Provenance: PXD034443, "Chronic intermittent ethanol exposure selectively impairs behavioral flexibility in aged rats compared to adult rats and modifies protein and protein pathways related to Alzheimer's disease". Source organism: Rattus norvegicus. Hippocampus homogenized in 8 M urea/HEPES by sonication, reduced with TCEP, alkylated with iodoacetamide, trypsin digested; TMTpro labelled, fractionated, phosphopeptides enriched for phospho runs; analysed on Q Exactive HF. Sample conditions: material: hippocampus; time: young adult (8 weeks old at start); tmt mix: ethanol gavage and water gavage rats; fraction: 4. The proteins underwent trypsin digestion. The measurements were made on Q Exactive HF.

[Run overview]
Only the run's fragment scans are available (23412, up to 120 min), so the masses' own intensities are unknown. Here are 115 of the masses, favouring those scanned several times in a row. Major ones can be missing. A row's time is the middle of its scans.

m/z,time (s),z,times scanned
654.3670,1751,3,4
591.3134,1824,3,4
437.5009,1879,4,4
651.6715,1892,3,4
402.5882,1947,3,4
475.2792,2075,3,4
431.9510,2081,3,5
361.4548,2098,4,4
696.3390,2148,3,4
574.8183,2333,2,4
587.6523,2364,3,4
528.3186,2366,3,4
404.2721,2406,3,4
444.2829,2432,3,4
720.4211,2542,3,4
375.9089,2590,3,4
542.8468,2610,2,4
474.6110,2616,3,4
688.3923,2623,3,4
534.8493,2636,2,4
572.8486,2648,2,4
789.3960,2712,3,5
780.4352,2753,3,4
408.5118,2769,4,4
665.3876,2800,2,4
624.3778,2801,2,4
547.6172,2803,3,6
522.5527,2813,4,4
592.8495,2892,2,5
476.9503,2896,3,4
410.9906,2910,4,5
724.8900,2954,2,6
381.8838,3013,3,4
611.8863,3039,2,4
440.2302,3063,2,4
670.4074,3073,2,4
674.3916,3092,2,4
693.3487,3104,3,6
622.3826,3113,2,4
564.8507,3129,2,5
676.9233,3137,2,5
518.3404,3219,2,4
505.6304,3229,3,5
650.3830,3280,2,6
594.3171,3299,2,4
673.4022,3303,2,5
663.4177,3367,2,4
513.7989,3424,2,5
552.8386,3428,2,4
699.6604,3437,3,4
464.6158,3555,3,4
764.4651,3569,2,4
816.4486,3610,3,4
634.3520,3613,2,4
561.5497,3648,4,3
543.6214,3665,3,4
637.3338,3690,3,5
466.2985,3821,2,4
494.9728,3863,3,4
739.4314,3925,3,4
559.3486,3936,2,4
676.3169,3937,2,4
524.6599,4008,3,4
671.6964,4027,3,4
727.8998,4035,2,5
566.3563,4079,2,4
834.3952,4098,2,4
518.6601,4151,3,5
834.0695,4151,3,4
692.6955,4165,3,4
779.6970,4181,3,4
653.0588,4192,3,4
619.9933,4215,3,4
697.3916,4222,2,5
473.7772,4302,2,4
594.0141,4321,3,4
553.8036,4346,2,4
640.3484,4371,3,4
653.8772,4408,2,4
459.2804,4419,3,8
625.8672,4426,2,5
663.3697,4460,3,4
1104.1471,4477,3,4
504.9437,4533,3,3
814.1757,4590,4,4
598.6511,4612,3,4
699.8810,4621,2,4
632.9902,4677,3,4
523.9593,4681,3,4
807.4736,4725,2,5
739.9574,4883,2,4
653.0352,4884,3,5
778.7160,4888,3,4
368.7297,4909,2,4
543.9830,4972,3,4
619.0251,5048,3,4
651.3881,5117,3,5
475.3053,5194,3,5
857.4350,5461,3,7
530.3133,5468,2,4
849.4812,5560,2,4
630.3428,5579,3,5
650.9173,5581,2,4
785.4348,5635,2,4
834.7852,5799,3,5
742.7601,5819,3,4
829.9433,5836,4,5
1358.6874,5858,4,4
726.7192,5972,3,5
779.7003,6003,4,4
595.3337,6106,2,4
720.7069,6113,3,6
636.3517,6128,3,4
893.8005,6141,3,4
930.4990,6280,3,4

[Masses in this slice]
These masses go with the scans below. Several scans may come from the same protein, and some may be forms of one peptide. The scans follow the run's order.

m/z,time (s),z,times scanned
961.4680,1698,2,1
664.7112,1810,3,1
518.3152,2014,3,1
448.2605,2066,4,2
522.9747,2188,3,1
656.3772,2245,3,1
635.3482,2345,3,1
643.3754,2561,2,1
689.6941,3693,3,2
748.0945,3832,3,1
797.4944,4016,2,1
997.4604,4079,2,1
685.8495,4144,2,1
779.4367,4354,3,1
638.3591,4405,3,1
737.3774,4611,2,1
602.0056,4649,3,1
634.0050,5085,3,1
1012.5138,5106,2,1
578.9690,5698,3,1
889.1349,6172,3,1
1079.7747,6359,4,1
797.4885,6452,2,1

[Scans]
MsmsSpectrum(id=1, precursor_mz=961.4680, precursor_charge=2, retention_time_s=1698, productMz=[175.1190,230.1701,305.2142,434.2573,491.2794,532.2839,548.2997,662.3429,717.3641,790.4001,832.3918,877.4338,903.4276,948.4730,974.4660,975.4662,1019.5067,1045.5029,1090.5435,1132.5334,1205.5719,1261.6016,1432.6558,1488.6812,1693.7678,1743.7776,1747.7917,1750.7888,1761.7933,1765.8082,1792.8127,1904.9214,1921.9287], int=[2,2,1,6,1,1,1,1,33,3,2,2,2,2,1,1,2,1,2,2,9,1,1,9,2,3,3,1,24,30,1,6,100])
Proposed peptides:
1) [TMTpro]-EGGGGGASAAADGGAGAAASR [99%]
Protein: Kinase suppressor of ras 1 (Ksr1, A0A8I6AAT0)
Peak assignments: y_1 +R (175.1190) | y_6 (532.2839) | y_9 +GGA (717.3641) | y_10 +D (832.3918) | y_11 +A (903.4276) | y_12 +A (974.4660) | y_13 +A (1045.5029) | y_14 +S (1132.5334) | y_20 (1488.6812) | b_1 +[TMTpro]-E (434.2573) | b_2 +G (491.2794) | b_3 +G (548.2997) | b_5 +GG (662.3429) | b_7 +GA (790.4001) | b_8 +S (877.4338) | b_9 +A (948.4730) | b_10 +A (1019.5067) | b_11 +A (1090.5435) | b_12 +D (1205.5719) | parent (1921.9287) | cleaved tag (305.2142) | y_12 13C (975.4662)

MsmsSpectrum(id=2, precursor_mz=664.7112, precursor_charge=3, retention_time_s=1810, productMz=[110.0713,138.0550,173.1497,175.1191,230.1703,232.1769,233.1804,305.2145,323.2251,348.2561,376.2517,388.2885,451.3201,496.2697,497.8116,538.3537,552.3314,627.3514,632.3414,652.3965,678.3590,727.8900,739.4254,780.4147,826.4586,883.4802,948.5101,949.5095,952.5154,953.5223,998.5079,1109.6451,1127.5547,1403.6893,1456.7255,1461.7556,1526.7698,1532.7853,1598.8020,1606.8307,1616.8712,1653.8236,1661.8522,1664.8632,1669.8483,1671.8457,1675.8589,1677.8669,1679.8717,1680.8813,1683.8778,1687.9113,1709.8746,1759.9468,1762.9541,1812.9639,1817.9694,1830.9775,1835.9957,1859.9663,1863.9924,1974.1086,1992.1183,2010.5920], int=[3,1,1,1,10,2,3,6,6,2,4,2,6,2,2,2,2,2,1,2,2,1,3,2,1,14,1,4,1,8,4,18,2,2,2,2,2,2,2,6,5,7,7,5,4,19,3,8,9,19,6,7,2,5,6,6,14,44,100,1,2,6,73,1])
Proposed peptides:
1) [TMTpro]-AGK[TMTpro]EDGSSNSK[TMTpro] [90%]
Protein: Kazrin (Kazn, Q5FWS6)
Peak assignments: y_1 +K[TMTpro] (451.3201) | y_2 +S (538.3537) | y_3 +N (652.3965) | y_4 +S (739.4254) | y_5 +S (826.4586) | y_6 +G (883.4802) | y_7 +D (998.5079) | y_8 +E (1127.5547) | y_10 +GK[TMTpro] (1616.8712) | b_1 +[TMTpro]-A (376.2517) | b_4(2+) +GK[TMTpro]E (497.8116) | b_5 +D (1109.6451) | b_7(2+) +GS (627.3514) | b_9(2+) +SN (727.8900) | a_1 (348.2561) | parent (1992.1183) | cleaved tag (305.2145)

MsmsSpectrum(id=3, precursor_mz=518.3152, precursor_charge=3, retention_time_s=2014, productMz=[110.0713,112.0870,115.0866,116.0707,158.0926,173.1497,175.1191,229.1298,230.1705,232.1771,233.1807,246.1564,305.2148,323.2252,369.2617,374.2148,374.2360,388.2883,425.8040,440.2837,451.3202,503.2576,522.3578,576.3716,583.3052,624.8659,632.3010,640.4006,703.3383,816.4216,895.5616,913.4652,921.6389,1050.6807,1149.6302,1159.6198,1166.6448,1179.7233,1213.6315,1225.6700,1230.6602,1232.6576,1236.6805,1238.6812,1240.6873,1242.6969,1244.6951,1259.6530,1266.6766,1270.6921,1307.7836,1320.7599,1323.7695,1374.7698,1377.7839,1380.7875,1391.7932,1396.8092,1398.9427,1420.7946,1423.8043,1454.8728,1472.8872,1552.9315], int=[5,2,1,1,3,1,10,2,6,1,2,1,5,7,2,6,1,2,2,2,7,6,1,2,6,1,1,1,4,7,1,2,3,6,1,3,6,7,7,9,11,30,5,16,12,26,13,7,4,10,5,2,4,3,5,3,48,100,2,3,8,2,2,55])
Proposed peptides:
1) [TMTpro]-K[TMTpro]LAEEQAR [90%]
Protein: H-caldesmon (Q99N97)
Peak assignments: y_1 +R (175.1191) | y_2 +A (246.1564) | y_3 +Q (374.2148) | y_4 +E (503.2576) | y_5 +E (632.3010) | y_6 +A (703.3383) | y_7 +L (816.4216) | b_1(2+) +[TMTpro]-K[TMTpro] (369.2617) | b_2(2+) +L (425.8040) | b_3 +A (921.6389) | b_4 +E (1050.6807) | b_5 +E (1179.7233) | b_6 +Q (1307.7836) | y_1-NH3 (158.0926) | y_2-NH3 (229.1298) | parent (1552.9315) | imm R-NH3 (112.0870) | cleaved tag (305.2148)

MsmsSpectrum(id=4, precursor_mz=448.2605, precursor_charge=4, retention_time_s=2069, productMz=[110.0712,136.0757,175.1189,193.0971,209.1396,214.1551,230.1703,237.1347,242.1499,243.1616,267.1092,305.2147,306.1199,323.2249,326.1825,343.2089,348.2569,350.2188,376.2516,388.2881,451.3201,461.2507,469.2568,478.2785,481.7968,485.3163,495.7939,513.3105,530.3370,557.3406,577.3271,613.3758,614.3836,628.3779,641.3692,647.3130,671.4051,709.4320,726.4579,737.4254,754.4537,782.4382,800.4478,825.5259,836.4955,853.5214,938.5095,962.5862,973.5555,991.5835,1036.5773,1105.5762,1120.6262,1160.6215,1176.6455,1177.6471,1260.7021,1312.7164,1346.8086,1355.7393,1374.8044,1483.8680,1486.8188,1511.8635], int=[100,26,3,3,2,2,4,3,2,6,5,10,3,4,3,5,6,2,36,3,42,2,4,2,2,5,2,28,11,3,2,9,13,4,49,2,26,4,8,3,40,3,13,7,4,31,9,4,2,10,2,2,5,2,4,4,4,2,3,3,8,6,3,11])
Proposed peptides:
1) [TMTpro]-AHQLVHEGYK[TMTpro] [99%]
Protein: Serine/threonine-protein phosphatase 6 catalytic subunit (Ppp6c, Q64620)
Peak assignments: y_1 +K[TMTpro] (451.3201) | y_2 +Y (614.3836) | y_3 +G (671.4051) | y_4 +E (800.4478) | y_5(2+) +H (469.2568) | y_6 +V (1036.5773) | b_1 +[TMTpro]-A (376.2516) | b_2 +H (513.3105) | b_3 +Q (641.3692) | b_4 +L (754.4537) | b_5 +V (853.5214) | b_6(2+) +H (495.7939) | b_8 +EG (1176.6455) | y_4-H2O (782.4382) | y_8-NH3 (1260.7021) | b_4-NH3 (737.4254) | b_5-NH3 (836.4955) | b_6-NH3 (973.5555) | a_1 (348.2569) | a_2 (485.3163) | a_3 (613.3758) | a_4 (726.4579) | a_5 (825.5259) | VH-CO internal (209.1396) | QL-CO internal (214.1551) | VH internal (237.1347) | QL internal (242.1499) | HE internal (267.1092) | LVH internal (350.2188) | HQLV internal (478.2785) | imm H (110.0712) | imm Y (136.0757) | cleaved tag (305.2147) | b_8 13C (1177.6471)

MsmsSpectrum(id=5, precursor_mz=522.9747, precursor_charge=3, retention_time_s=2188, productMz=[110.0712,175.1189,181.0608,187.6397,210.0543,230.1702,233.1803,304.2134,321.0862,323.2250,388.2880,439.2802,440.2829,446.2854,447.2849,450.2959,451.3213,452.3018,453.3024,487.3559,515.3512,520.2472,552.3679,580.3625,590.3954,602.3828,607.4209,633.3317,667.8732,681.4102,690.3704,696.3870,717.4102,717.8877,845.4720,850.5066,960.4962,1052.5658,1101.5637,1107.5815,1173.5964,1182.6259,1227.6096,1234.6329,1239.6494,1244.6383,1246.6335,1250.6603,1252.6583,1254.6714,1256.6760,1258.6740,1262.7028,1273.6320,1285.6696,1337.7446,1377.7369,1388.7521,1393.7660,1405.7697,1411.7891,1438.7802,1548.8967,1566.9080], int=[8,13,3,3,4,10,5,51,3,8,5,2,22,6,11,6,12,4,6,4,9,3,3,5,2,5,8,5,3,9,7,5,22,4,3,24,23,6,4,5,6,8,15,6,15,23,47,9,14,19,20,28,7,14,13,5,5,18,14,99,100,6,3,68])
Proposed peptides:
1) [TMTpro]-PLSDQDK[TMTpro]R [99%]
Protein: Alpha-1,4 glucan phosphorylase (Pygm, B1WBU9)
Peak assignments: y_1 +R (175.1189) | y_2 +K[TMTpro] (607.4209) | y_2(2+) (304.2134) | y_4 +QD (850.5066) | y_6 +SD (1052.5658) | b_2 +[TMTpro]-PL (515.3512) | b_3 +S (602.3828) | b_4 +D (717.4102) | b_5 +Q (845.4720) | b_6 +D (960.4962) | y_2-NH3 (590.3954) | a_2 (487.3559) | parent (1566.9080)

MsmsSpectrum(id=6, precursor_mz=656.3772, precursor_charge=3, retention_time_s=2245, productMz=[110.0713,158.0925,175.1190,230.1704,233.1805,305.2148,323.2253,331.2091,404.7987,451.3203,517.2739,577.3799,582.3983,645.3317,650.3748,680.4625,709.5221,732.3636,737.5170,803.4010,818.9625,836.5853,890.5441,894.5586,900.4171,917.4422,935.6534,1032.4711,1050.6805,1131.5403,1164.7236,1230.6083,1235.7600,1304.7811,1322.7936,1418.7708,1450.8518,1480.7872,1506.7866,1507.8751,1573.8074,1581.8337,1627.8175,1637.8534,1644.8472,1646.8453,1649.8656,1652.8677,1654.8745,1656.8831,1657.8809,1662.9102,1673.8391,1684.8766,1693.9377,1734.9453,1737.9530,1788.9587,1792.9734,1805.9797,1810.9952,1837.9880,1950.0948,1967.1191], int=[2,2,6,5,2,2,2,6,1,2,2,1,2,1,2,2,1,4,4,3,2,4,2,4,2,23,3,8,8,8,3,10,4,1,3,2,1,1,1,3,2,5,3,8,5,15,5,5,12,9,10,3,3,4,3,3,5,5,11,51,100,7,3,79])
Proposed peptides:
1) [TMTpro]-K[TMTpro]VVDNASQGEGVR [99%]
Protein: Serine/threonine-protein kinase SMG1 (Smg1, A0A8I6GK52)
Peak assignments: y_1 +R (175.1190) | y_3 +GV (331.2091) | y_5 +GE (517.2739) | y_6 +Q (645.3317) | y_7 +S (732.3636) | y_8 +A (803.4010) | y_9 +N (917.4422) | y_10 +D (1032.4711) | y_11 +V (1131.5403) | y_12 +V (1230.6083) | b_1 +[TMTpro]-K[TMTpro] (737.5170) | b_2 +V (836.5853) | b_3 +V (935.6534) | b_4 +D (1050.6805) | b_5 +N (1164.7236) | b_6 +A (1235.7600) | b_7 +S (1322.7936) | b_8 +Q (1450.8518) | b_9 +G (1507.8751) | b_10(2+) +E (818.9625) | b_11 +G (1693.9377) | y_1-NH3 (158.0925) | y_9-NH3 (900.4171) | b_7-H2O (1304.7811) | a_1 (709.5221) | parent-H2O(3+) (650.3748) | parent (1967.1191) | cleaved tag (305.2148)

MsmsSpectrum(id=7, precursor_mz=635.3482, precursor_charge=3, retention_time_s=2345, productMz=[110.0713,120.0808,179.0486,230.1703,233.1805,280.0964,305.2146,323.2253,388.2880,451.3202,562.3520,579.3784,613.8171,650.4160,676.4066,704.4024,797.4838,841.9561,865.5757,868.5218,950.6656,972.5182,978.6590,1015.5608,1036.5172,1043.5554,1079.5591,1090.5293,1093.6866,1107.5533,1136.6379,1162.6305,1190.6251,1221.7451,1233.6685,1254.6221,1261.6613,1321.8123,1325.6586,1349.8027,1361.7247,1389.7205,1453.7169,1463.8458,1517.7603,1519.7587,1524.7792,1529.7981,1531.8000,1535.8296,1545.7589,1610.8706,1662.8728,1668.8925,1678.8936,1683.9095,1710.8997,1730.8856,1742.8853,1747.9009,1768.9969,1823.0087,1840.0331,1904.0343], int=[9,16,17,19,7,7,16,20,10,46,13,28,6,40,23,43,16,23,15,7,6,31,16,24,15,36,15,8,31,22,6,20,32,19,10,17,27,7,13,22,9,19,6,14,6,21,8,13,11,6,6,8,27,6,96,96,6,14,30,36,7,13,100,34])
Proposed peptides:
1) [TMTpro]-RQDM[Oxidation]ANAFAQK[TMTpro] [99%]
Protein: Engulfment and cell motility 2 (Elmo2, A0A8I6G6K9)
Peak assignments: y_1 +K[TMTpro] (451.3202) | y_2 +Q (579.3784) | y_3 +A (650.4160) | y_4 +F (797.4838) | y_5 +A (868.5218) | b_3 +[TMTpro]-RQD (704.4024) | b_6 +M[Oxidation]AN (1036.5172) | b_7 +A (1107.5533) | b_8 +F (1254.6221) | b_9 +A (1325.6586) | b_10 +Q (1453.7169) | y_2-NH3 (562.3520) | y_8-CH4SO (1136.6379) | b_6-CH4SO (972.5182) | b_7-CH4SO (1043.5554) | b_7-NH3 (1090.5293) | b_8-CH4SO (1190.6251) | b_9-CH4SO (1261.6613) | b_10-CH4SO (1389.7205) | a_3 (676.4066) | a_7 (1079.5591) | parent (1904.0343) | imm F (120.0808) | cleaved tag (305.2146)

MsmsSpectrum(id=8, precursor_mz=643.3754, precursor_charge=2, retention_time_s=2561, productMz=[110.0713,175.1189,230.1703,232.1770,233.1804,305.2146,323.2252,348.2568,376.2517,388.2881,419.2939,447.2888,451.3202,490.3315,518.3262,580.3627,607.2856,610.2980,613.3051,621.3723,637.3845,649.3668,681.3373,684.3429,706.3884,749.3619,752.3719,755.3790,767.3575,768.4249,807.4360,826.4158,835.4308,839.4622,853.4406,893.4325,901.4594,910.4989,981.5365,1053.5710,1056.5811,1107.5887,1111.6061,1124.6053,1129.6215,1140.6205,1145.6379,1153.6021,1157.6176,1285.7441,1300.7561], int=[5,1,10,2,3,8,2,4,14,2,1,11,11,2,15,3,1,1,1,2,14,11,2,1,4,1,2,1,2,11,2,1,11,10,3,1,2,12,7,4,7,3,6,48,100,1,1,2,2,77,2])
Proposed peptides:
1) [TMTpro]-AAAMGEK[TMTpro] [99%]
Protein: Kinase suppressor of ras 1 (Ksr1, A0A8I6AAT0)
Peak assignments: y_1 +K[TMTpro] (451.3202) | y_2 +E (580.3627) | y_3 +G (637.3845) | y_4 +M (768.4249) | y_5 +A (839.4622) | y_6 +A (910.4989) | b_1 +[TMTpro]-A (376.2517) | b_2 +A (447.2888) | b_3 +A (518.3262) | b_4 +M (649.3668) | b_5 +G (706.3884) | b_6 +E (835.4308) | a_1 (348.2568) | a_2 (419.2939) | a_3 (490.3315) | a_4 (621.3723) | a_6 (807.4360) | parent (1285.7441) | cleaved tag (305.2146)

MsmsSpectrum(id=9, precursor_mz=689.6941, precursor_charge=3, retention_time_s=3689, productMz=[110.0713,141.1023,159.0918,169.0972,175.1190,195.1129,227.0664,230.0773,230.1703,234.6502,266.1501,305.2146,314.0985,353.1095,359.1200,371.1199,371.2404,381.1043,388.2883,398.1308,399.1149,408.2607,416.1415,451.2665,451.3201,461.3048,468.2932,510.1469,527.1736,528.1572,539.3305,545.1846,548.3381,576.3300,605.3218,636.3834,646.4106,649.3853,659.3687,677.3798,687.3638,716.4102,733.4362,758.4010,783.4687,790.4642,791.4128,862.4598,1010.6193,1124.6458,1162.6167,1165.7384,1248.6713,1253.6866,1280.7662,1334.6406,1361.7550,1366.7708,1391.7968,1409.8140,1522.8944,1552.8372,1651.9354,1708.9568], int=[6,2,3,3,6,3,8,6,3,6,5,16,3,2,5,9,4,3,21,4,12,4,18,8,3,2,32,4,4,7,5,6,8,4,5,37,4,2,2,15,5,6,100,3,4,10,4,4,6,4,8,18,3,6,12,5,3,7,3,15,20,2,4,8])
Proposed peptides:
1) [Acetyl]-SDNGELEDK[TMTpro]PPAPPVR [99%]
Protein: Serine/threonine-protein kinase PAK 2 (Pak2, Q64303)
Peak assignments: y_1 +R (175.1190) | y_3 +PV (371.2404) | y_4 +P (468.2932) | y_4(2+) (234.6502) | y_5 +A (539.3305) | y_6 +P (636.3834) | y_7 +P (733.4362) | y_8 +K[TMTpro] (1165.7384) | y_9 +D (1280.7662) | y_10 +E (1409.8140) | y_11 +L (1522.8944) | y_12 +E (1651.9354) | y_13 +G (1708.9568) | b_3 +[Acetyl]-SDN (359.1200) | b_4 +G (416.1415) | b_5 +E (545.1846) | b_9 (1334.6406) | y_4-NH3 (451.2665) | y_7-NH3 (716.4102) | y_10-H2O (1391.7968) | b_2-H2O (227.0664) | b_4-H2O (398.1308) | b_4-NH3 (399.1149) | b_5-H2O (527.1736) | b_5-NH3 (528.1572) | PA-CO internal (141.1023) | PA internal (169.0972) | PP internal (195.1129) | DN internal (230.0773) | PPA internal (266.1501) | DK[TMTpro] internal (548.3381) | EDK[TMTpro]-H2O internal (659.3687) | EDK[TMTpro] internal (677.3798) | LEDK[TMTpro] internal (790.4642) | cleaved tag (305.2146)

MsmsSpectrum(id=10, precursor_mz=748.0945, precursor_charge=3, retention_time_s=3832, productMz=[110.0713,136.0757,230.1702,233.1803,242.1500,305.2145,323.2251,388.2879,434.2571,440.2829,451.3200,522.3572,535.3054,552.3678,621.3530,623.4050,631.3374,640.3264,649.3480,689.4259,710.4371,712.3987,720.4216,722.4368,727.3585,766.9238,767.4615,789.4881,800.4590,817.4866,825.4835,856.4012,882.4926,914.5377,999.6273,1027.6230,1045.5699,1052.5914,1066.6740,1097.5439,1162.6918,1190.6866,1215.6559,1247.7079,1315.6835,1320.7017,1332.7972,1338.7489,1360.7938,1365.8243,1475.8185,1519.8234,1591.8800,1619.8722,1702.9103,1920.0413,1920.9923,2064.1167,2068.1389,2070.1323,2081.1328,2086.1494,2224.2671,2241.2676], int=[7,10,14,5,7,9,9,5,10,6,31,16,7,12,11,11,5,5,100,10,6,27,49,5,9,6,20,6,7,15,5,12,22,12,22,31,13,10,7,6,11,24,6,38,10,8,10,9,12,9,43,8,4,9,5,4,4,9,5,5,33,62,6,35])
Proposed peptides:
1) [TMTpro]-RVEQPLYGLDGSTAK[TMTpro] [99%]
Protein: Tousled-like kinase 2 (Tlk2, A0A8I5ZZQ4)
Peak assignments: y_1 +K[TMTpro] (451.3200) | y_2 +A (522.3572) | y_3 +T (623.4050) | y_4 +S (710.4371) | y_5 +G (767.4615) | y_6 +D (882.4926) | y_8 +GL (1052.5914) | y_9 +Y (1215.6559) | b_3 +[TMTpro]-RVE (689.4259) | b_4 +Q (817.4866) | b_5 +P (914.5377) | b_6 +L (1027.6230) | b_7 +Y (1190.6866) | b_8 +G (1247.7079) | b_9 +L (1360.7938) | b_10 +D (1475.8185) | b_11(2+) +G (766.9238) | b_12 +S (1619.8722) | b_4-NH3 (800.4590) | b_13-H2O (1702.9103) | a_4 (789.4881) | a_6 (999.6273) | a_7 (1162.6918) | a_9 (1332.7972) | a_12 (1591.8800) | imm Y (136.0757) | cleaved tag (305.2145)

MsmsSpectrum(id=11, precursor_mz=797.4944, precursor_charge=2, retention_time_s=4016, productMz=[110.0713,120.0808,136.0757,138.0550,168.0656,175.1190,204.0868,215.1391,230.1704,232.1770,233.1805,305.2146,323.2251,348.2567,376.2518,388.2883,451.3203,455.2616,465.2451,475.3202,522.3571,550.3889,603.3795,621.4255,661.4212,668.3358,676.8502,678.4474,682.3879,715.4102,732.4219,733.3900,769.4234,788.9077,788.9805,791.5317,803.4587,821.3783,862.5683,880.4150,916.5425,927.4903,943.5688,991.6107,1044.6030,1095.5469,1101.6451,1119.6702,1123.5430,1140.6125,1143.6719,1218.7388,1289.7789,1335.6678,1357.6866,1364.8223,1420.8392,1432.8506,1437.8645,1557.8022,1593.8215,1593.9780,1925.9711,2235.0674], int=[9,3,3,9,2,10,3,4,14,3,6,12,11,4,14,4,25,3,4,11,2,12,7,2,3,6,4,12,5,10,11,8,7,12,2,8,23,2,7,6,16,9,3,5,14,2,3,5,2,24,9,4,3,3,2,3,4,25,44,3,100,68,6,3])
Proposed peptides:
1) [TMTpro]-AVQEAIQVK[TMTpro] [99%]
Protein: Serine/threonine-protein kinase SMG1 (Smg1, A0A8I6GK52)
Peak assignments: y_1 +K[TMTpro] (451.3203) | y_2 +V (550.3889) | y_3 +Q (678.4474) | y_4 +I (791.5317) | y_5 +A (862.5683) | y_6 +E (991.6107) | y_7 +Q (1119.6702) | y_8 +V (1218.7388) | b_1 +[TMTpro]-A (376.2518) | b_2 +V (475.3202) | b_3 +Q (603.3795) | b_4 +E (732.4219) | b_5 +A (803.4587) | b_6 +I (916.5425) | b_7 +Q (1044.6030) | b_8 +V (1143.6719) | y_3-NH3 (661.4212) | a_1 (348.2567) | parent-NH3(2+) (788.9805) | parent (1593.9780) | cleaved tag (305.2146)

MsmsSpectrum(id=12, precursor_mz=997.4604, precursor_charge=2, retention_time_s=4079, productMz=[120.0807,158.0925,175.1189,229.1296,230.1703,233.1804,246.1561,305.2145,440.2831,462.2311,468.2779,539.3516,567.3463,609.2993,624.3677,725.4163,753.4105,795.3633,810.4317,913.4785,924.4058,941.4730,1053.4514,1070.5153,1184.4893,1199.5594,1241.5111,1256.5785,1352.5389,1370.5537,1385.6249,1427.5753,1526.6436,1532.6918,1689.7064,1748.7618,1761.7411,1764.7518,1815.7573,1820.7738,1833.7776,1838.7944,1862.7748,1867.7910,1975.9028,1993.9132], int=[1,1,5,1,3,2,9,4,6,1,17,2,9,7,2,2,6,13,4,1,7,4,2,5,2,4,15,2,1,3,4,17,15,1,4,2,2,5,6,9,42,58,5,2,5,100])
Proposed peptides: not identified

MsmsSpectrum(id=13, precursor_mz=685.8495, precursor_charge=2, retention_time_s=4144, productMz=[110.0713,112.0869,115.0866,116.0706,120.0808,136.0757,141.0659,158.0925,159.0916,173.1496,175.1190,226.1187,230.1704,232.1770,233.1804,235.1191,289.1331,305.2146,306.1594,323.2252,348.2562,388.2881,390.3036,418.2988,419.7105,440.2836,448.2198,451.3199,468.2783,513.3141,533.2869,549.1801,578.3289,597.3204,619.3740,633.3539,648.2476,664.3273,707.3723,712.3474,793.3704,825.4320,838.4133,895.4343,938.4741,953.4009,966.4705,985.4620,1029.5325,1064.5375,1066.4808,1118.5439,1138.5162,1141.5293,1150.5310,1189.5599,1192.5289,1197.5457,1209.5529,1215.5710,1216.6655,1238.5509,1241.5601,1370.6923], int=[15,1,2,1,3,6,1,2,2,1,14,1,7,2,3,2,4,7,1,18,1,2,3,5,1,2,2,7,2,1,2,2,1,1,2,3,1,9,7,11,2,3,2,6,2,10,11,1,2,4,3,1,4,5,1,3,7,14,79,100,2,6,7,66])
Proposed peptides:
1) [TMTpro]-IC[Carbamidomethyl]EMGAVMR [99%]
Protein: Suppressor of IKBKE 1 (Sike1, Q5FWT9)
Peak assignments: y_1 +R (175.1190) | y_2 +M (306.1594) | y_5 +GAV (533.2869) | y_6 +M (664.3273) | y_7 +E (793.3704) | y_8 +C[Carbamidomethyl] (953.4009) | b_1 +[TMTpro]-I (418.2988) | b_2 +C[Carbamidomethyl] (578.3289) | b_3 +E (707.3723) | b_4 +M (838.4133) | b_5 +G (895.4343) | b_6 +A (966.4705) | y_1-NH3 (158.0925) | y_2-NH3 (289.1331) | a_1 (390.3036) | a_6 (938.4741) | parent (1370.6923) | imm R-NH3 (112.0869) | cleaved tag (305.2146)

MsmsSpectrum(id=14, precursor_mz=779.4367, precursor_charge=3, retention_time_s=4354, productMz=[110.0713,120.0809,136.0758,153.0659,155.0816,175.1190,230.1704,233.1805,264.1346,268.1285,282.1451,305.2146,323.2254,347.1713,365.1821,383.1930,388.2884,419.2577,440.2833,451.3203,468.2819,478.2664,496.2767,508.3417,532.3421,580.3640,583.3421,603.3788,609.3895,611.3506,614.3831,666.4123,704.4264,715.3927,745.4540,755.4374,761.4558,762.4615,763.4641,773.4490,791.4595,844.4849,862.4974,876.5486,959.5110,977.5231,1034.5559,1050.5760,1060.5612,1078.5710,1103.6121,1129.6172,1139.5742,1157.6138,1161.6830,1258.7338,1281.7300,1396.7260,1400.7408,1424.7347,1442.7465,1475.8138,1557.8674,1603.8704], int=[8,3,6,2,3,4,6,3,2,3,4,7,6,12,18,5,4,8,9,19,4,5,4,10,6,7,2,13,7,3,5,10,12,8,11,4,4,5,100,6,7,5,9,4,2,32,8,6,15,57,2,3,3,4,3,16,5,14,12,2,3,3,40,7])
Proposed peptides:
1) [TMTpro]-NLATSADTPPSTIPGTGK[TMTpro] [99%]
Protein: Serine/threonine-protein kinase SMG1 (Smg1, A0A8I6GK52)
Peak assignments: y_1 +K[TMTpro] (451.3203) | y_2 +G (508.3417) | y_3 +T (609.3895) | y_4 +G (666.4123) | y_5 +P (763.4641) | y_6 +I (876.5486) | y_9 +PST (1161.6830) | y_10 +P (1258.7338) | b_1 +[TMTpro]-N (419.2577) | b_2 +L (532.3421) | b_3 +A (603.3788) | b_4 +T (704.4264) | b_5 +S (791.4595) | b_6 +A (862.4974) | b_7 +D (977.5231) | b_8 +T (1078.5710) | y_5-H2O (745.4540) | b_5-H2O (773.4490) | b_6-H2O (844.4849) | b_8-H2O (1060.5612) | b_9-H2O (1157.6138) | b_12-H2O (1442.7465) | a_8 (1050.5760) | PG internal (155.0816) | PPS-H2O internal (264.1346) | PPS internal (282.1451) | TPPS internal (383.1930) | PPSTI internal (496.2767) | cleaved tag (305.2146)

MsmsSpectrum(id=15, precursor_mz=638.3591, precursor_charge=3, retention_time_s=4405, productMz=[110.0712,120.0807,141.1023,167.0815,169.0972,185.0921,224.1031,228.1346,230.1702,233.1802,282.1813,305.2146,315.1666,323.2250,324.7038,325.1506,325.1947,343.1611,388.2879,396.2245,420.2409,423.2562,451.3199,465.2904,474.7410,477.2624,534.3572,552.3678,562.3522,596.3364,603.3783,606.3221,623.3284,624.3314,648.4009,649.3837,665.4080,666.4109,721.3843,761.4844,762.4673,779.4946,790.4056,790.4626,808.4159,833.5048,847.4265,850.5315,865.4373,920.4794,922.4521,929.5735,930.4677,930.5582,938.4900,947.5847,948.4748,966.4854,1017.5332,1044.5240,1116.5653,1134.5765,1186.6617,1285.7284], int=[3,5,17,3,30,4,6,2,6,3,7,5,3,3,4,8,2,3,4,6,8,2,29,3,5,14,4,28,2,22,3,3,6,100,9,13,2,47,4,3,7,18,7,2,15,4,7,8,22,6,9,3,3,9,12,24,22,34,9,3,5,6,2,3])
Proposed peptides:
1) [TMTpro]-DGFPSGTPALNTK[TMTpro] [99%]
Protein: Serine/threonine-protein kinase PAK 2 (Pak2, Q64303)
Peak assignments: y_1 +K[TMTpro] (451.3199) | y_2 +T (552.3678) | y_3 +N (666.4109) | y_4 +L (779.4946) | y_5 +A (850.5315) | y_6 +P (947.5847) | b_1 +[TMTpro]-D (420.2409) | b_2 +G (477.2624) | b_3 +F (624.3314) | b_4 +P (721.3843) | b_5 +S (808.4159) | b_6 +G (865.4373) | b_7 +T (966.4854) | b_9 +PA (1134.5765) | y_2-H2O (534.3572) | y_3-H2O (648.4009) | y_3-NH3 (649.3837) | y_3-H2O(2+) (324.7038) | y_3-NH3(2+) (325.1947) | y_4-H2O (761.4844) | y_4-NH3 (762.4673) | y_5-NH3 (833.5048) | y_6-H2O (929.5735) | y_6-NH3 (930.5582) | y_6-H2O(2+) (465.2904) | b_3-H2O (606.3221) | b_5-H2O (790.4056) | b_6-H2O (847.4265) | b_7-H2O (948.4748) | b_9-H2O (1116.5653) | a_3 (596.3364) | a_7 (938.4900) | PA-CO internal (141.1023) | PS-H2O internal (167.0815) | PA internal (169.0972) | PS internal (185.0921) | LN internal (228.1346) | PAL internal (282.1813) | PSGT internal (343.1611) | PALN internal (396.2245) | imm F (120.0807) | cleaved tag (305.2146)

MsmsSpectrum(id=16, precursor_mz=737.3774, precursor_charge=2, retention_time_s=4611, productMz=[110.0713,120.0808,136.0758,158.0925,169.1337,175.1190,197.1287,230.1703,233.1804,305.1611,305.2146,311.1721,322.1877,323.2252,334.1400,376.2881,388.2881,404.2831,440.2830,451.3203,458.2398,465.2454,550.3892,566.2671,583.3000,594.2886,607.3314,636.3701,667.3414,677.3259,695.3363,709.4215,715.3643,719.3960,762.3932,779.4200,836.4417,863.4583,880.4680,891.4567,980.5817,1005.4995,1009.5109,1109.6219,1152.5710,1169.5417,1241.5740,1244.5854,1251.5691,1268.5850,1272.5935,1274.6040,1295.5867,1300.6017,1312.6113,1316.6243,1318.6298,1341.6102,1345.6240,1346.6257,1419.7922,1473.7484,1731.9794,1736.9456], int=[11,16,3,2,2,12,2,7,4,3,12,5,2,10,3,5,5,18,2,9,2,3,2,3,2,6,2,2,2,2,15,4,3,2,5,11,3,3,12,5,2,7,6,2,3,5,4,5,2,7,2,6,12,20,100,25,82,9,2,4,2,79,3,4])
Proposed peptides:
1) [TMTpro]-C[Carbamidomethyl]ETPVNFFR [99%]
Protein: SLIT and NTRK-like family, member 1 (Slitrk1, D3Z8D8)
Peak assignments: y_1 +R (175.1190) | y_2 +F (322.1877) | y_4 +NF (583.3000) | y_6 +PV (779.4200) | y_7 +T (880.4680) | y_8 +E (1009.5109) | b_1 +[TMTpro]-C[Carbamidomethyl] (465.2454) | b_2 +E (594.2886) | b_3 +T (695.3363) | b_5 +PV (891.4567) | b_6 +N (1005.4995) | b_7 +F (1152.5710) | y_1-NH3 (158.0925) | y_2-NH3 (305.1611) | y_4-NH3 (566.2671) | y_6-NH3 (762.3932) | b_3-H2O (677.3259) | a_3 (667.3414) | a_5 (863.4583) | parent (1473.7484) | imm F (120.0808) | cleaved tag (305.2146)

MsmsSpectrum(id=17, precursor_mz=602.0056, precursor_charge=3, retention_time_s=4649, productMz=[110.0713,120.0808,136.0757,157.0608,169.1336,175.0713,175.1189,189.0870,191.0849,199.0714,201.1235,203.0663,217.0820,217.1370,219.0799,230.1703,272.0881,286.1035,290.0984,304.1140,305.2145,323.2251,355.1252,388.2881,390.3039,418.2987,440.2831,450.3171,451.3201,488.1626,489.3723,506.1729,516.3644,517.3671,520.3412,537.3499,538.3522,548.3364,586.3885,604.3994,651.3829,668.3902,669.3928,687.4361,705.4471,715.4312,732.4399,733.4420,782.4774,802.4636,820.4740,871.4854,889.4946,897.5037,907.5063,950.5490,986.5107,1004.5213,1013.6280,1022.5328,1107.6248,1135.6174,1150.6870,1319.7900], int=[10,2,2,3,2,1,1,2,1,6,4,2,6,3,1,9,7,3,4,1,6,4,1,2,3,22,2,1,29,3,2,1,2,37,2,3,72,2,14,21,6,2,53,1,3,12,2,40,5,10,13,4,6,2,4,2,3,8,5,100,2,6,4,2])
Proposed peptides:
1) [TMTpro]-LVSESSDIMSK[TMTpro] [99%]
Protein: Keratin, type II cytoskeletal 8 (Krt8, Q10758) (or a close relative)
Peak assignments: y_1 +K[TMTpro] (451.3201) | y_2 +S (538.3522) | y_3 +M (669.3928) | y_4 +I (782.4774) | y_5 +D (897.5037) | b_1 +[TMTpro]-L (418.2987) | b_2 +V (517.3671) | b_3 +S (604.3994) | b_4 +E (733.4420) | b_5 +S (820.4740) | b_6 +S (907.5063) | b_7 +D (1022.5328) | b_8 +I (1135.6174) | y_2-H2O (520.3412) | y_3-H2O (651.3829) | b_3-H2O (586.3885) | b_4-H2O (715.4312) | b_5-H2O (802.4636) | b_6-H2O (889.4946) | b_7-H2O (1004.5213) | a_1 (390.3039) | a_2 (489.3723) | a_4 (705.4471) | a_8 (1107.6248) | SS-H2O internal (157.0608) | SS internal (175.0713) | SE-CO internal (189.0870) | MS-CO internal (191.0849) | SE-H2O internal (199.0714) | SD internal (203.0663) | SE internal (217.0820) | MS internal (219.0799) | SSD-H2O internal (272.0881) | SES-H2O internal (286.1035) | SSD internal (290.0984) | SES internal (304.1140) | cleaved tag (305.2145)

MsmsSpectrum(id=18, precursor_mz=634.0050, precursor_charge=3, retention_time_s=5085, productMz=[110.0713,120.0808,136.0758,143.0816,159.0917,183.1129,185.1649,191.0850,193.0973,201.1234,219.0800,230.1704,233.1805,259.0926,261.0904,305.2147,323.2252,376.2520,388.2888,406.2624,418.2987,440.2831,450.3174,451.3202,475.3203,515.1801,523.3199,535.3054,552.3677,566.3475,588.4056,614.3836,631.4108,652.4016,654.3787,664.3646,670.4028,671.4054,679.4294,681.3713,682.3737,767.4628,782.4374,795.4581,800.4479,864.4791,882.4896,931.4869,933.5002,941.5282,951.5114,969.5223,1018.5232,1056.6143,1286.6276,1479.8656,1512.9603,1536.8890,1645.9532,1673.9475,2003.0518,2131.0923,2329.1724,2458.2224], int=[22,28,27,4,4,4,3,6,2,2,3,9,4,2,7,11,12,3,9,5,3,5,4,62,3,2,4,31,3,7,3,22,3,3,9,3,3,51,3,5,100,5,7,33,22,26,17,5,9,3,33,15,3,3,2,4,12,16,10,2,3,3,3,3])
Proposed peptides:
1) [TMTpro]-TEFISSMEGYK[TMTpro] [99%]
Protein: Gamma-glutamyl hydrolase (Ggh, Q62867)
Peak assignments: y_1 +K[TMTpro] (451.3202) | y_2 +Y (614.3836) | y_3 +G (671.4054) | y_4 +E (800.4479) | y_5 +M (931.4869) | y_6 +S (1018.5232) | b_1 +[TMTpro]-T (406.2624) | b_2 +E (535.3054) | b_3 +F (682.3737) | b_4 +I (795.4581) | b_5 +S (882.4896) | b_6 +S (969.5223) | b_9 +MEG (1286.6276) | y_4-H2O (782.4374) | b_3-H2O (664.3646) | b_5-H2O (864.4791) | b_6-H2O (951.5114) | a_3 (654.3787) | a_4 (767.4628) | a_6 (941.5282) | IS-H2O internal (183.1129) | SM-CO internal (191.0850) | IS internal (201.1234) | SM internal (219.0800) | ME internal (261.0904) | imm F (120.0808) | imm Y (136.0758) | cleaved tag (305.2147)

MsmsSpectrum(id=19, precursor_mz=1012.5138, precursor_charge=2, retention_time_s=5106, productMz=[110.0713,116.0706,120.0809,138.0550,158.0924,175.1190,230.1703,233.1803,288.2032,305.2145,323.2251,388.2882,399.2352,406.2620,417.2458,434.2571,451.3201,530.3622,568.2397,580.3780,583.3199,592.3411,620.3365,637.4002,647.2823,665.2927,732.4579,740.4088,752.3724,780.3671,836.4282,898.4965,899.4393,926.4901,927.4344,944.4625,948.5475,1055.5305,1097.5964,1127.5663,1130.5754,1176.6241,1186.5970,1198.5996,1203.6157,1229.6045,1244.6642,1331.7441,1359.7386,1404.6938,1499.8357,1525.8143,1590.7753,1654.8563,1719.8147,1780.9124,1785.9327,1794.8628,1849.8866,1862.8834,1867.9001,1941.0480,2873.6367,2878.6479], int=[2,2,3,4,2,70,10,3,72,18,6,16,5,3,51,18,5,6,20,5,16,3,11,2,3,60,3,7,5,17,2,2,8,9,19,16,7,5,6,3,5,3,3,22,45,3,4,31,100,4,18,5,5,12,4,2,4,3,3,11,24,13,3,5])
Proposed peptides: none found

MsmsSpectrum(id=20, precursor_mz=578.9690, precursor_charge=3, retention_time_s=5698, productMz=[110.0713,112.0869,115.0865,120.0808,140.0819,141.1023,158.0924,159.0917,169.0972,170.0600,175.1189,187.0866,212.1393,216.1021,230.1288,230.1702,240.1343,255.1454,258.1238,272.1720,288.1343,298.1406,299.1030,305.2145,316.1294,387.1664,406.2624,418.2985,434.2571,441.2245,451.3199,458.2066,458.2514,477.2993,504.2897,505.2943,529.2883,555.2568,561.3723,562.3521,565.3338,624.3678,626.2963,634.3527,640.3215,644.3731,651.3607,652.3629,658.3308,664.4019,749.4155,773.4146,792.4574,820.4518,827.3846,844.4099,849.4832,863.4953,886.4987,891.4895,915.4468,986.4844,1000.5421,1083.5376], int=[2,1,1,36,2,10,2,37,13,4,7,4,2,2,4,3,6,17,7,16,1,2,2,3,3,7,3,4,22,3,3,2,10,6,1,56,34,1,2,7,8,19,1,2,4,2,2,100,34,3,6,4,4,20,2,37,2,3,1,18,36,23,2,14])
Proposed peptides:
1) [TMTpro]-EAFPAAWEAWPR [99%]
Protein: SH2 domain containing 5 (Sh2d5, A0A096MJD8)
Peak assignments: y_1 +R (175.1189) | y_2 +P (272.1720) | y_3 +W (458.2514) | y_4 +A (529.2883) | y_5 +E (658.3308) | y_6 +W (844.4099) | y_7 +A (915.4468) | y_8 +A (986.4844) | y_9 +P (1083.5376) | b_1 +[TMTpro]-E (434.2571) | b_2 +A (505.2943) | b_3 +F (652.3629) | b_4 +P (749.4155) | b_5 +A (820.4518) | b_6 +A (891.4895) | y_1-NH3 (158.0924) | y_2-NH3 (255.1454) | y_3-NH3 (441.2245) | y_5-H2O (640.3215) | y_6-NH3 (827.3846) | b_3-H2O (634.3527) | a_1 (406.2624) | a_2 (477.2993) | a_3 (624.3678) | a_5 (792.4574) | a_6 (863.4953) | PA-CO internal (141.1023) | PA internal (169.0972) | AW-CO internal (230.1288) | PAA internal (240.1343) | AW internal (258.1238) | WE-CO internal (288.1343) | WE internal (316.1294) | AWE internal (387.1664) | AAWE internal (458.2066) | PAAWE internal (555.2568) | PAAWEA internal (626.2963) | imm R-NH3 (112.0869) | imm F (120.0808) | imm W (159.0917) | cleaved tag (305.2145)

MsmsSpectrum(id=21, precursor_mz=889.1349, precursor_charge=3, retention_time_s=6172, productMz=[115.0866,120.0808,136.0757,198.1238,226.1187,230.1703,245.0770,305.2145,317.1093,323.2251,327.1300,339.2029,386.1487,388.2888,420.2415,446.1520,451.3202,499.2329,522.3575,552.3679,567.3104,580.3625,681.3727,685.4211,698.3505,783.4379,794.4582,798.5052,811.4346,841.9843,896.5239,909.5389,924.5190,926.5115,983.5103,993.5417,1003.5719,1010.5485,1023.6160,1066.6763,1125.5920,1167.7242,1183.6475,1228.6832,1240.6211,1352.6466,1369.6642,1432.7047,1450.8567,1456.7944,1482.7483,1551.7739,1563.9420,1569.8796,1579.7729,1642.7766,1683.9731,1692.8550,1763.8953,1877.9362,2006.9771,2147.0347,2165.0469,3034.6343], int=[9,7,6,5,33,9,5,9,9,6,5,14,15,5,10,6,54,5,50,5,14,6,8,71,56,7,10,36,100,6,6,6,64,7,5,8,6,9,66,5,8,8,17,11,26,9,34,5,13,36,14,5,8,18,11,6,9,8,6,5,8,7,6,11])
Proposed peptides:
1) [TMTpro]-DFMLLSNDEIC[Carbamidomethyl]PQLYAK[TMTpro] [99%]
Protein: SLIT and NTRK-like family, member 1 (Slitrk1, D3Z8D8)
Peak assignments: y_1 +K[TMTpro] (451.3202) | y_2 +A (522.3575) | y_3 +Y (685.4211) | y_4 +L (798.5052) | y_6 +PQ (1023.6160) | y_7 +C[Carbamidomethyl] (1183.6475) | b_1 +[TMTpro]-D (420.2415) | b_2 +F (567.3104) | b_3 +M (698.3505) | b_4 +L (811.4346) | b_5 +L (924.5190) | b_7 +SN (1125.5920) | b_8 +D (1240.6211) | b_9 +E (1369.6642) | b_10 +I (1482.7483) | b_11 +C[Carbamidomethyl] (1642.7766) | y_5-NH3 (909.5389) | b_6-H2O (993.5417) | b_9-NH3 (1352.6466) | a_4 (783.4379) | a_5 (896.5239) | PQ-CO internal (198.1238) | PQ internal (226.1187) | DE internal (245.0770) | SND internal (317.1093) | PQL internal (339.2029) | C[Carbamidomethyl]PQ internal (386.1487) | SNDE internal (446.1520) | IC[Carbamidomethyl]PQ internal (499.2329) | imm F (120.0808) | imm Y (136.0757) | cleaved tag (305.2145)

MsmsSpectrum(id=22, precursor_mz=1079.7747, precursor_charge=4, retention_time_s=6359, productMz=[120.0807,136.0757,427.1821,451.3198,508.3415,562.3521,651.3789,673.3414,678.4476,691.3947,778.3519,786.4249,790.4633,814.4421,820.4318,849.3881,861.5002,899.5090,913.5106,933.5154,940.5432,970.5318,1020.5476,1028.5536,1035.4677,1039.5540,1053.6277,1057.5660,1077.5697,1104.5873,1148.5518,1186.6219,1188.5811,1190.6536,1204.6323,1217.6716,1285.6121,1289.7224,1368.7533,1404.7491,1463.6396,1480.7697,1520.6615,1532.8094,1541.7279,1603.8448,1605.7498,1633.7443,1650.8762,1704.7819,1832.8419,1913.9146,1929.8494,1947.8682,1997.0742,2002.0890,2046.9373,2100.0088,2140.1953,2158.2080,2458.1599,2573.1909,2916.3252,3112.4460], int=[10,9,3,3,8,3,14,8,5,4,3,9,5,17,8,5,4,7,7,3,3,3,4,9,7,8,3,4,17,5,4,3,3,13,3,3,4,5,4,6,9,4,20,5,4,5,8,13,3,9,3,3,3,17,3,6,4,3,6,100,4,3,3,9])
Proposed peptides:
1) [TMTpro]-FAQYVGSFPVDDLDTQESVC[Carbamidomethyl]LVQQHLWALQDC[Carbamidomethyl]SR [99%]
Protein: SH2 domain containing 5 (Sh2d5, A0A096MJD8)
Peak assignments: y_6 (778.3519) | y_7 +A (849.3881) | y_8 +W (1035.4677) | y_9 +L (1148.5518) | y_10 +H (1285.6121) | y_12 +QQ (1541.7279) | y_15 +C[Carbamidomethyl]LV (1913.9146) | y_17 +SV (2100.0088) | y_20 +TQE (2458.1599) | y_21 +D (2573.1909) | y_24 +DDL (2916.3252) | y_26 +PV (3112.4460) | b_3 +[TMTpro]-FAQ (651.3789) | b_4 +Y (814.4421) | b_5 +V (913.5106) | b_6 +G (970.5318) | b_7 +S (1057.5660) | b_8 +F (1204.6323) | b_7-H2O (1039.5540) | b_8-H2O (1186.6219) | PVDD internal (427.1821) | imm F (120.0807) | imm Y (136.0757)

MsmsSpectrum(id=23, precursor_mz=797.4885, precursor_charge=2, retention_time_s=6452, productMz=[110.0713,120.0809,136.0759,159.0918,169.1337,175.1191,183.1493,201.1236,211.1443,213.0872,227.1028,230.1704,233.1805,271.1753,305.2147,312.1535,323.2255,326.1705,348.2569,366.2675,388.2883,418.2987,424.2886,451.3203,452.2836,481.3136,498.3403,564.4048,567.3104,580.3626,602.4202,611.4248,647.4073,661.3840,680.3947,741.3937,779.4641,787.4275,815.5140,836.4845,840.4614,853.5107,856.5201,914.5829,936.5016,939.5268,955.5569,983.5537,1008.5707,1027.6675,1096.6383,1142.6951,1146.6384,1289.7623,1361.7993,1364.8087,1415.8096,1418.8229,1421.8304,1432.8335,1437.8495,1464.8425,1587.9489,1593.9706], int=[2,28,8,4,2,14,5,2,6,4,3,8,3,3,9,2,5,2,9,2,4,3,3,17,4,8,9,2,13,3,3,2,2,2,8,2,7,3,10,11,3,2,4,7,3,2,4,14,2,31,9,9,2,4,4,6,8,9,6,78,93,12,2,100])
Proposed peptides:
1) [TMTpro]-FDLVGFIPLLR [99%]
Protein: Protein VAC14 homolog (Vac14, Q80W92)
Peak assignments: y_1 +R (175.1191) | y_4 +PLL (498.3403) | y_5 +I (611.4248) | y_7 +GF (815.5140) | y_8 +V (914.5829) | y_9 +L (1027.6675) | y_10 +D (1142.6951) | b_1 +[TMTpro]-F (452.2836) | b_2 +D (567.3104) | b_3 +L (680.3947) | b_4 +V (779.4641) | b_5 +G (836.4845) | b_6 +F (983.5537) | b_7 +I (1096.6383) | y_2-NH3 (271.1753) | y_4-NH3 (481.3136) | a_1 (424.2886) | a_6 (955.5569) | parent (1593.9706) | imm F (120.0809) | cleaved tag (305.2147)

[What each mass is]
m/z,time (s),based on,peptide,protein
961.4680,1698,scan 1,[TMTpro]-EGGGGGASAAADGGAGAAASR,Ksr1
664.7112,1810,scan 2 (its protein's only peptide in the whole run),[TMTpro]-AGK[TMTpro]EDGSSNSK[TMTpro],Kazn (rests on one peptide)
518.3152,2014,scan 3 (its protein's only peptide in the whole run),[TMTpro]-K[TMTpro]LAEEQAR,H-caldesmon (Q99N97) (rests on one peptide)
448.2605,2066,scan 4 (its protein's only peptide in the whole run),[TMTpro]-AHQLVHEGYK[TMTpro],Ppp6c (rests on one peptide)
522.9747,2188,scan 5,[TMTpro]-PLSDQDK[TMTpro]R,Pygm
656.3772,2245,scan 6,[TMTpro]-K[TMTpro]VVDNASQGEGVR,Smg1
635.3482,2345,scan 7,[TMTpro]-RQDM[Oxidation]ANAFAQK[TMTpro],Elmo2
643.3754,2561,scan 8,[TMTpro]-AAAMGEK[TMTpro],Ksr1
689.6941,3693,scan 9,[Acetyl]-SDNGELEDK[TMTpro]PPAPPVR,Pak2
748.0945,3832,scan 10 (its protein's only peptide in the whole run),[TMTpro]-RVEQPLYGLDGSTAK[TMTpro],Tlk2 (rests on one peptide)
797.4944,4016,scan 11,[TMTpro]-AVQEAIQVK[TMTpro],Smg1
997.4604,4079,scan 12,unknown,-
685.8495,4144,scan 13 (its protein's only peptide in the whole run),[TMTpro]-IC[Carbamidomethyl]EMGAVMR,Sike1 (rests on one peptide)
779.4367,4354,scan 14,[TMTpro]-NLATSADTPPSTIPGTGK[TMTpro],Smg1
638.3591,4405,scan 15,[TMTpro]-DGFPSGTPALNTK[TMTpro],Pak2
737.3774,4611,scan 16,[TMTpro]-C[Carbamidomethyl]ETPVNFFR,Slitrk1
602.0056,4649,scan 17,[TMTpro]-LVSESSDIMSK[TMTpro],Krt8 (or a close relative)
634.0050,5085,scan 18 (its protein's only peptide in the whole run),[TMTpro]-TEFISSMEGYK[TMTpro],Ggh (rests on one peptide)
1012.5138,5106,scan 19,unknown,-
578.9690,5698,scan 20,[TMTpro]-EAFPAAWEAWPR,Sh2d5
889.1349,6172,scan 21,[TMTpro]-DFMLLSNDEIC[Carbamidomethyl]PQLYAK[TMTpro],Slitrk1
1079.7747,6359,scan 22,[TMTpro]-FAQYVGSFPVDDLDTQESVC[Carbamidomethyl]LVQQHLWALQDC[Carbamidomethyl]SR,Sh2d5
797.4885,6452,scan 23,[TMTpro]-FDLVGFIPLLR,Vac14

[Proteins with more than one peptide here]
- Scans 1 and 8: 2 peptides of Kinase suppressor of ras 1 (Ksr1, A0A8I6AAT0). These scans cover residues 8-14 and 16-36 of its 915 residues.
- Scans 6, 11 and 14: 3 peptides of Serine/threonine-protein kinase SMG1 (Smg1, A0A8I6GK52). These scans cover residues 1630-1642, 2546-2554 and 3563-3580 of its 3658 residues.
- Scans 9 and 15: 2 peptides of Serine/threonine-protein kinase PAK 2 (Pak2, Q64303). These scans cover residues 2-17 and 148-160 of its 524 residues.
- Scans 16 and 21: 2 peptides of SLIT and NTRK-like family, member 1 (Slitrk1, D3Z8D8). These scans cover residues 558-566 and 568-584 of its 696 residues.
- Scans 20 and 22: 2 peptides of SH2 domain containing 5 (Sh2d5, A0A096MJD8). These scans cover residues 83-116 and 327-338 of its 485 residues.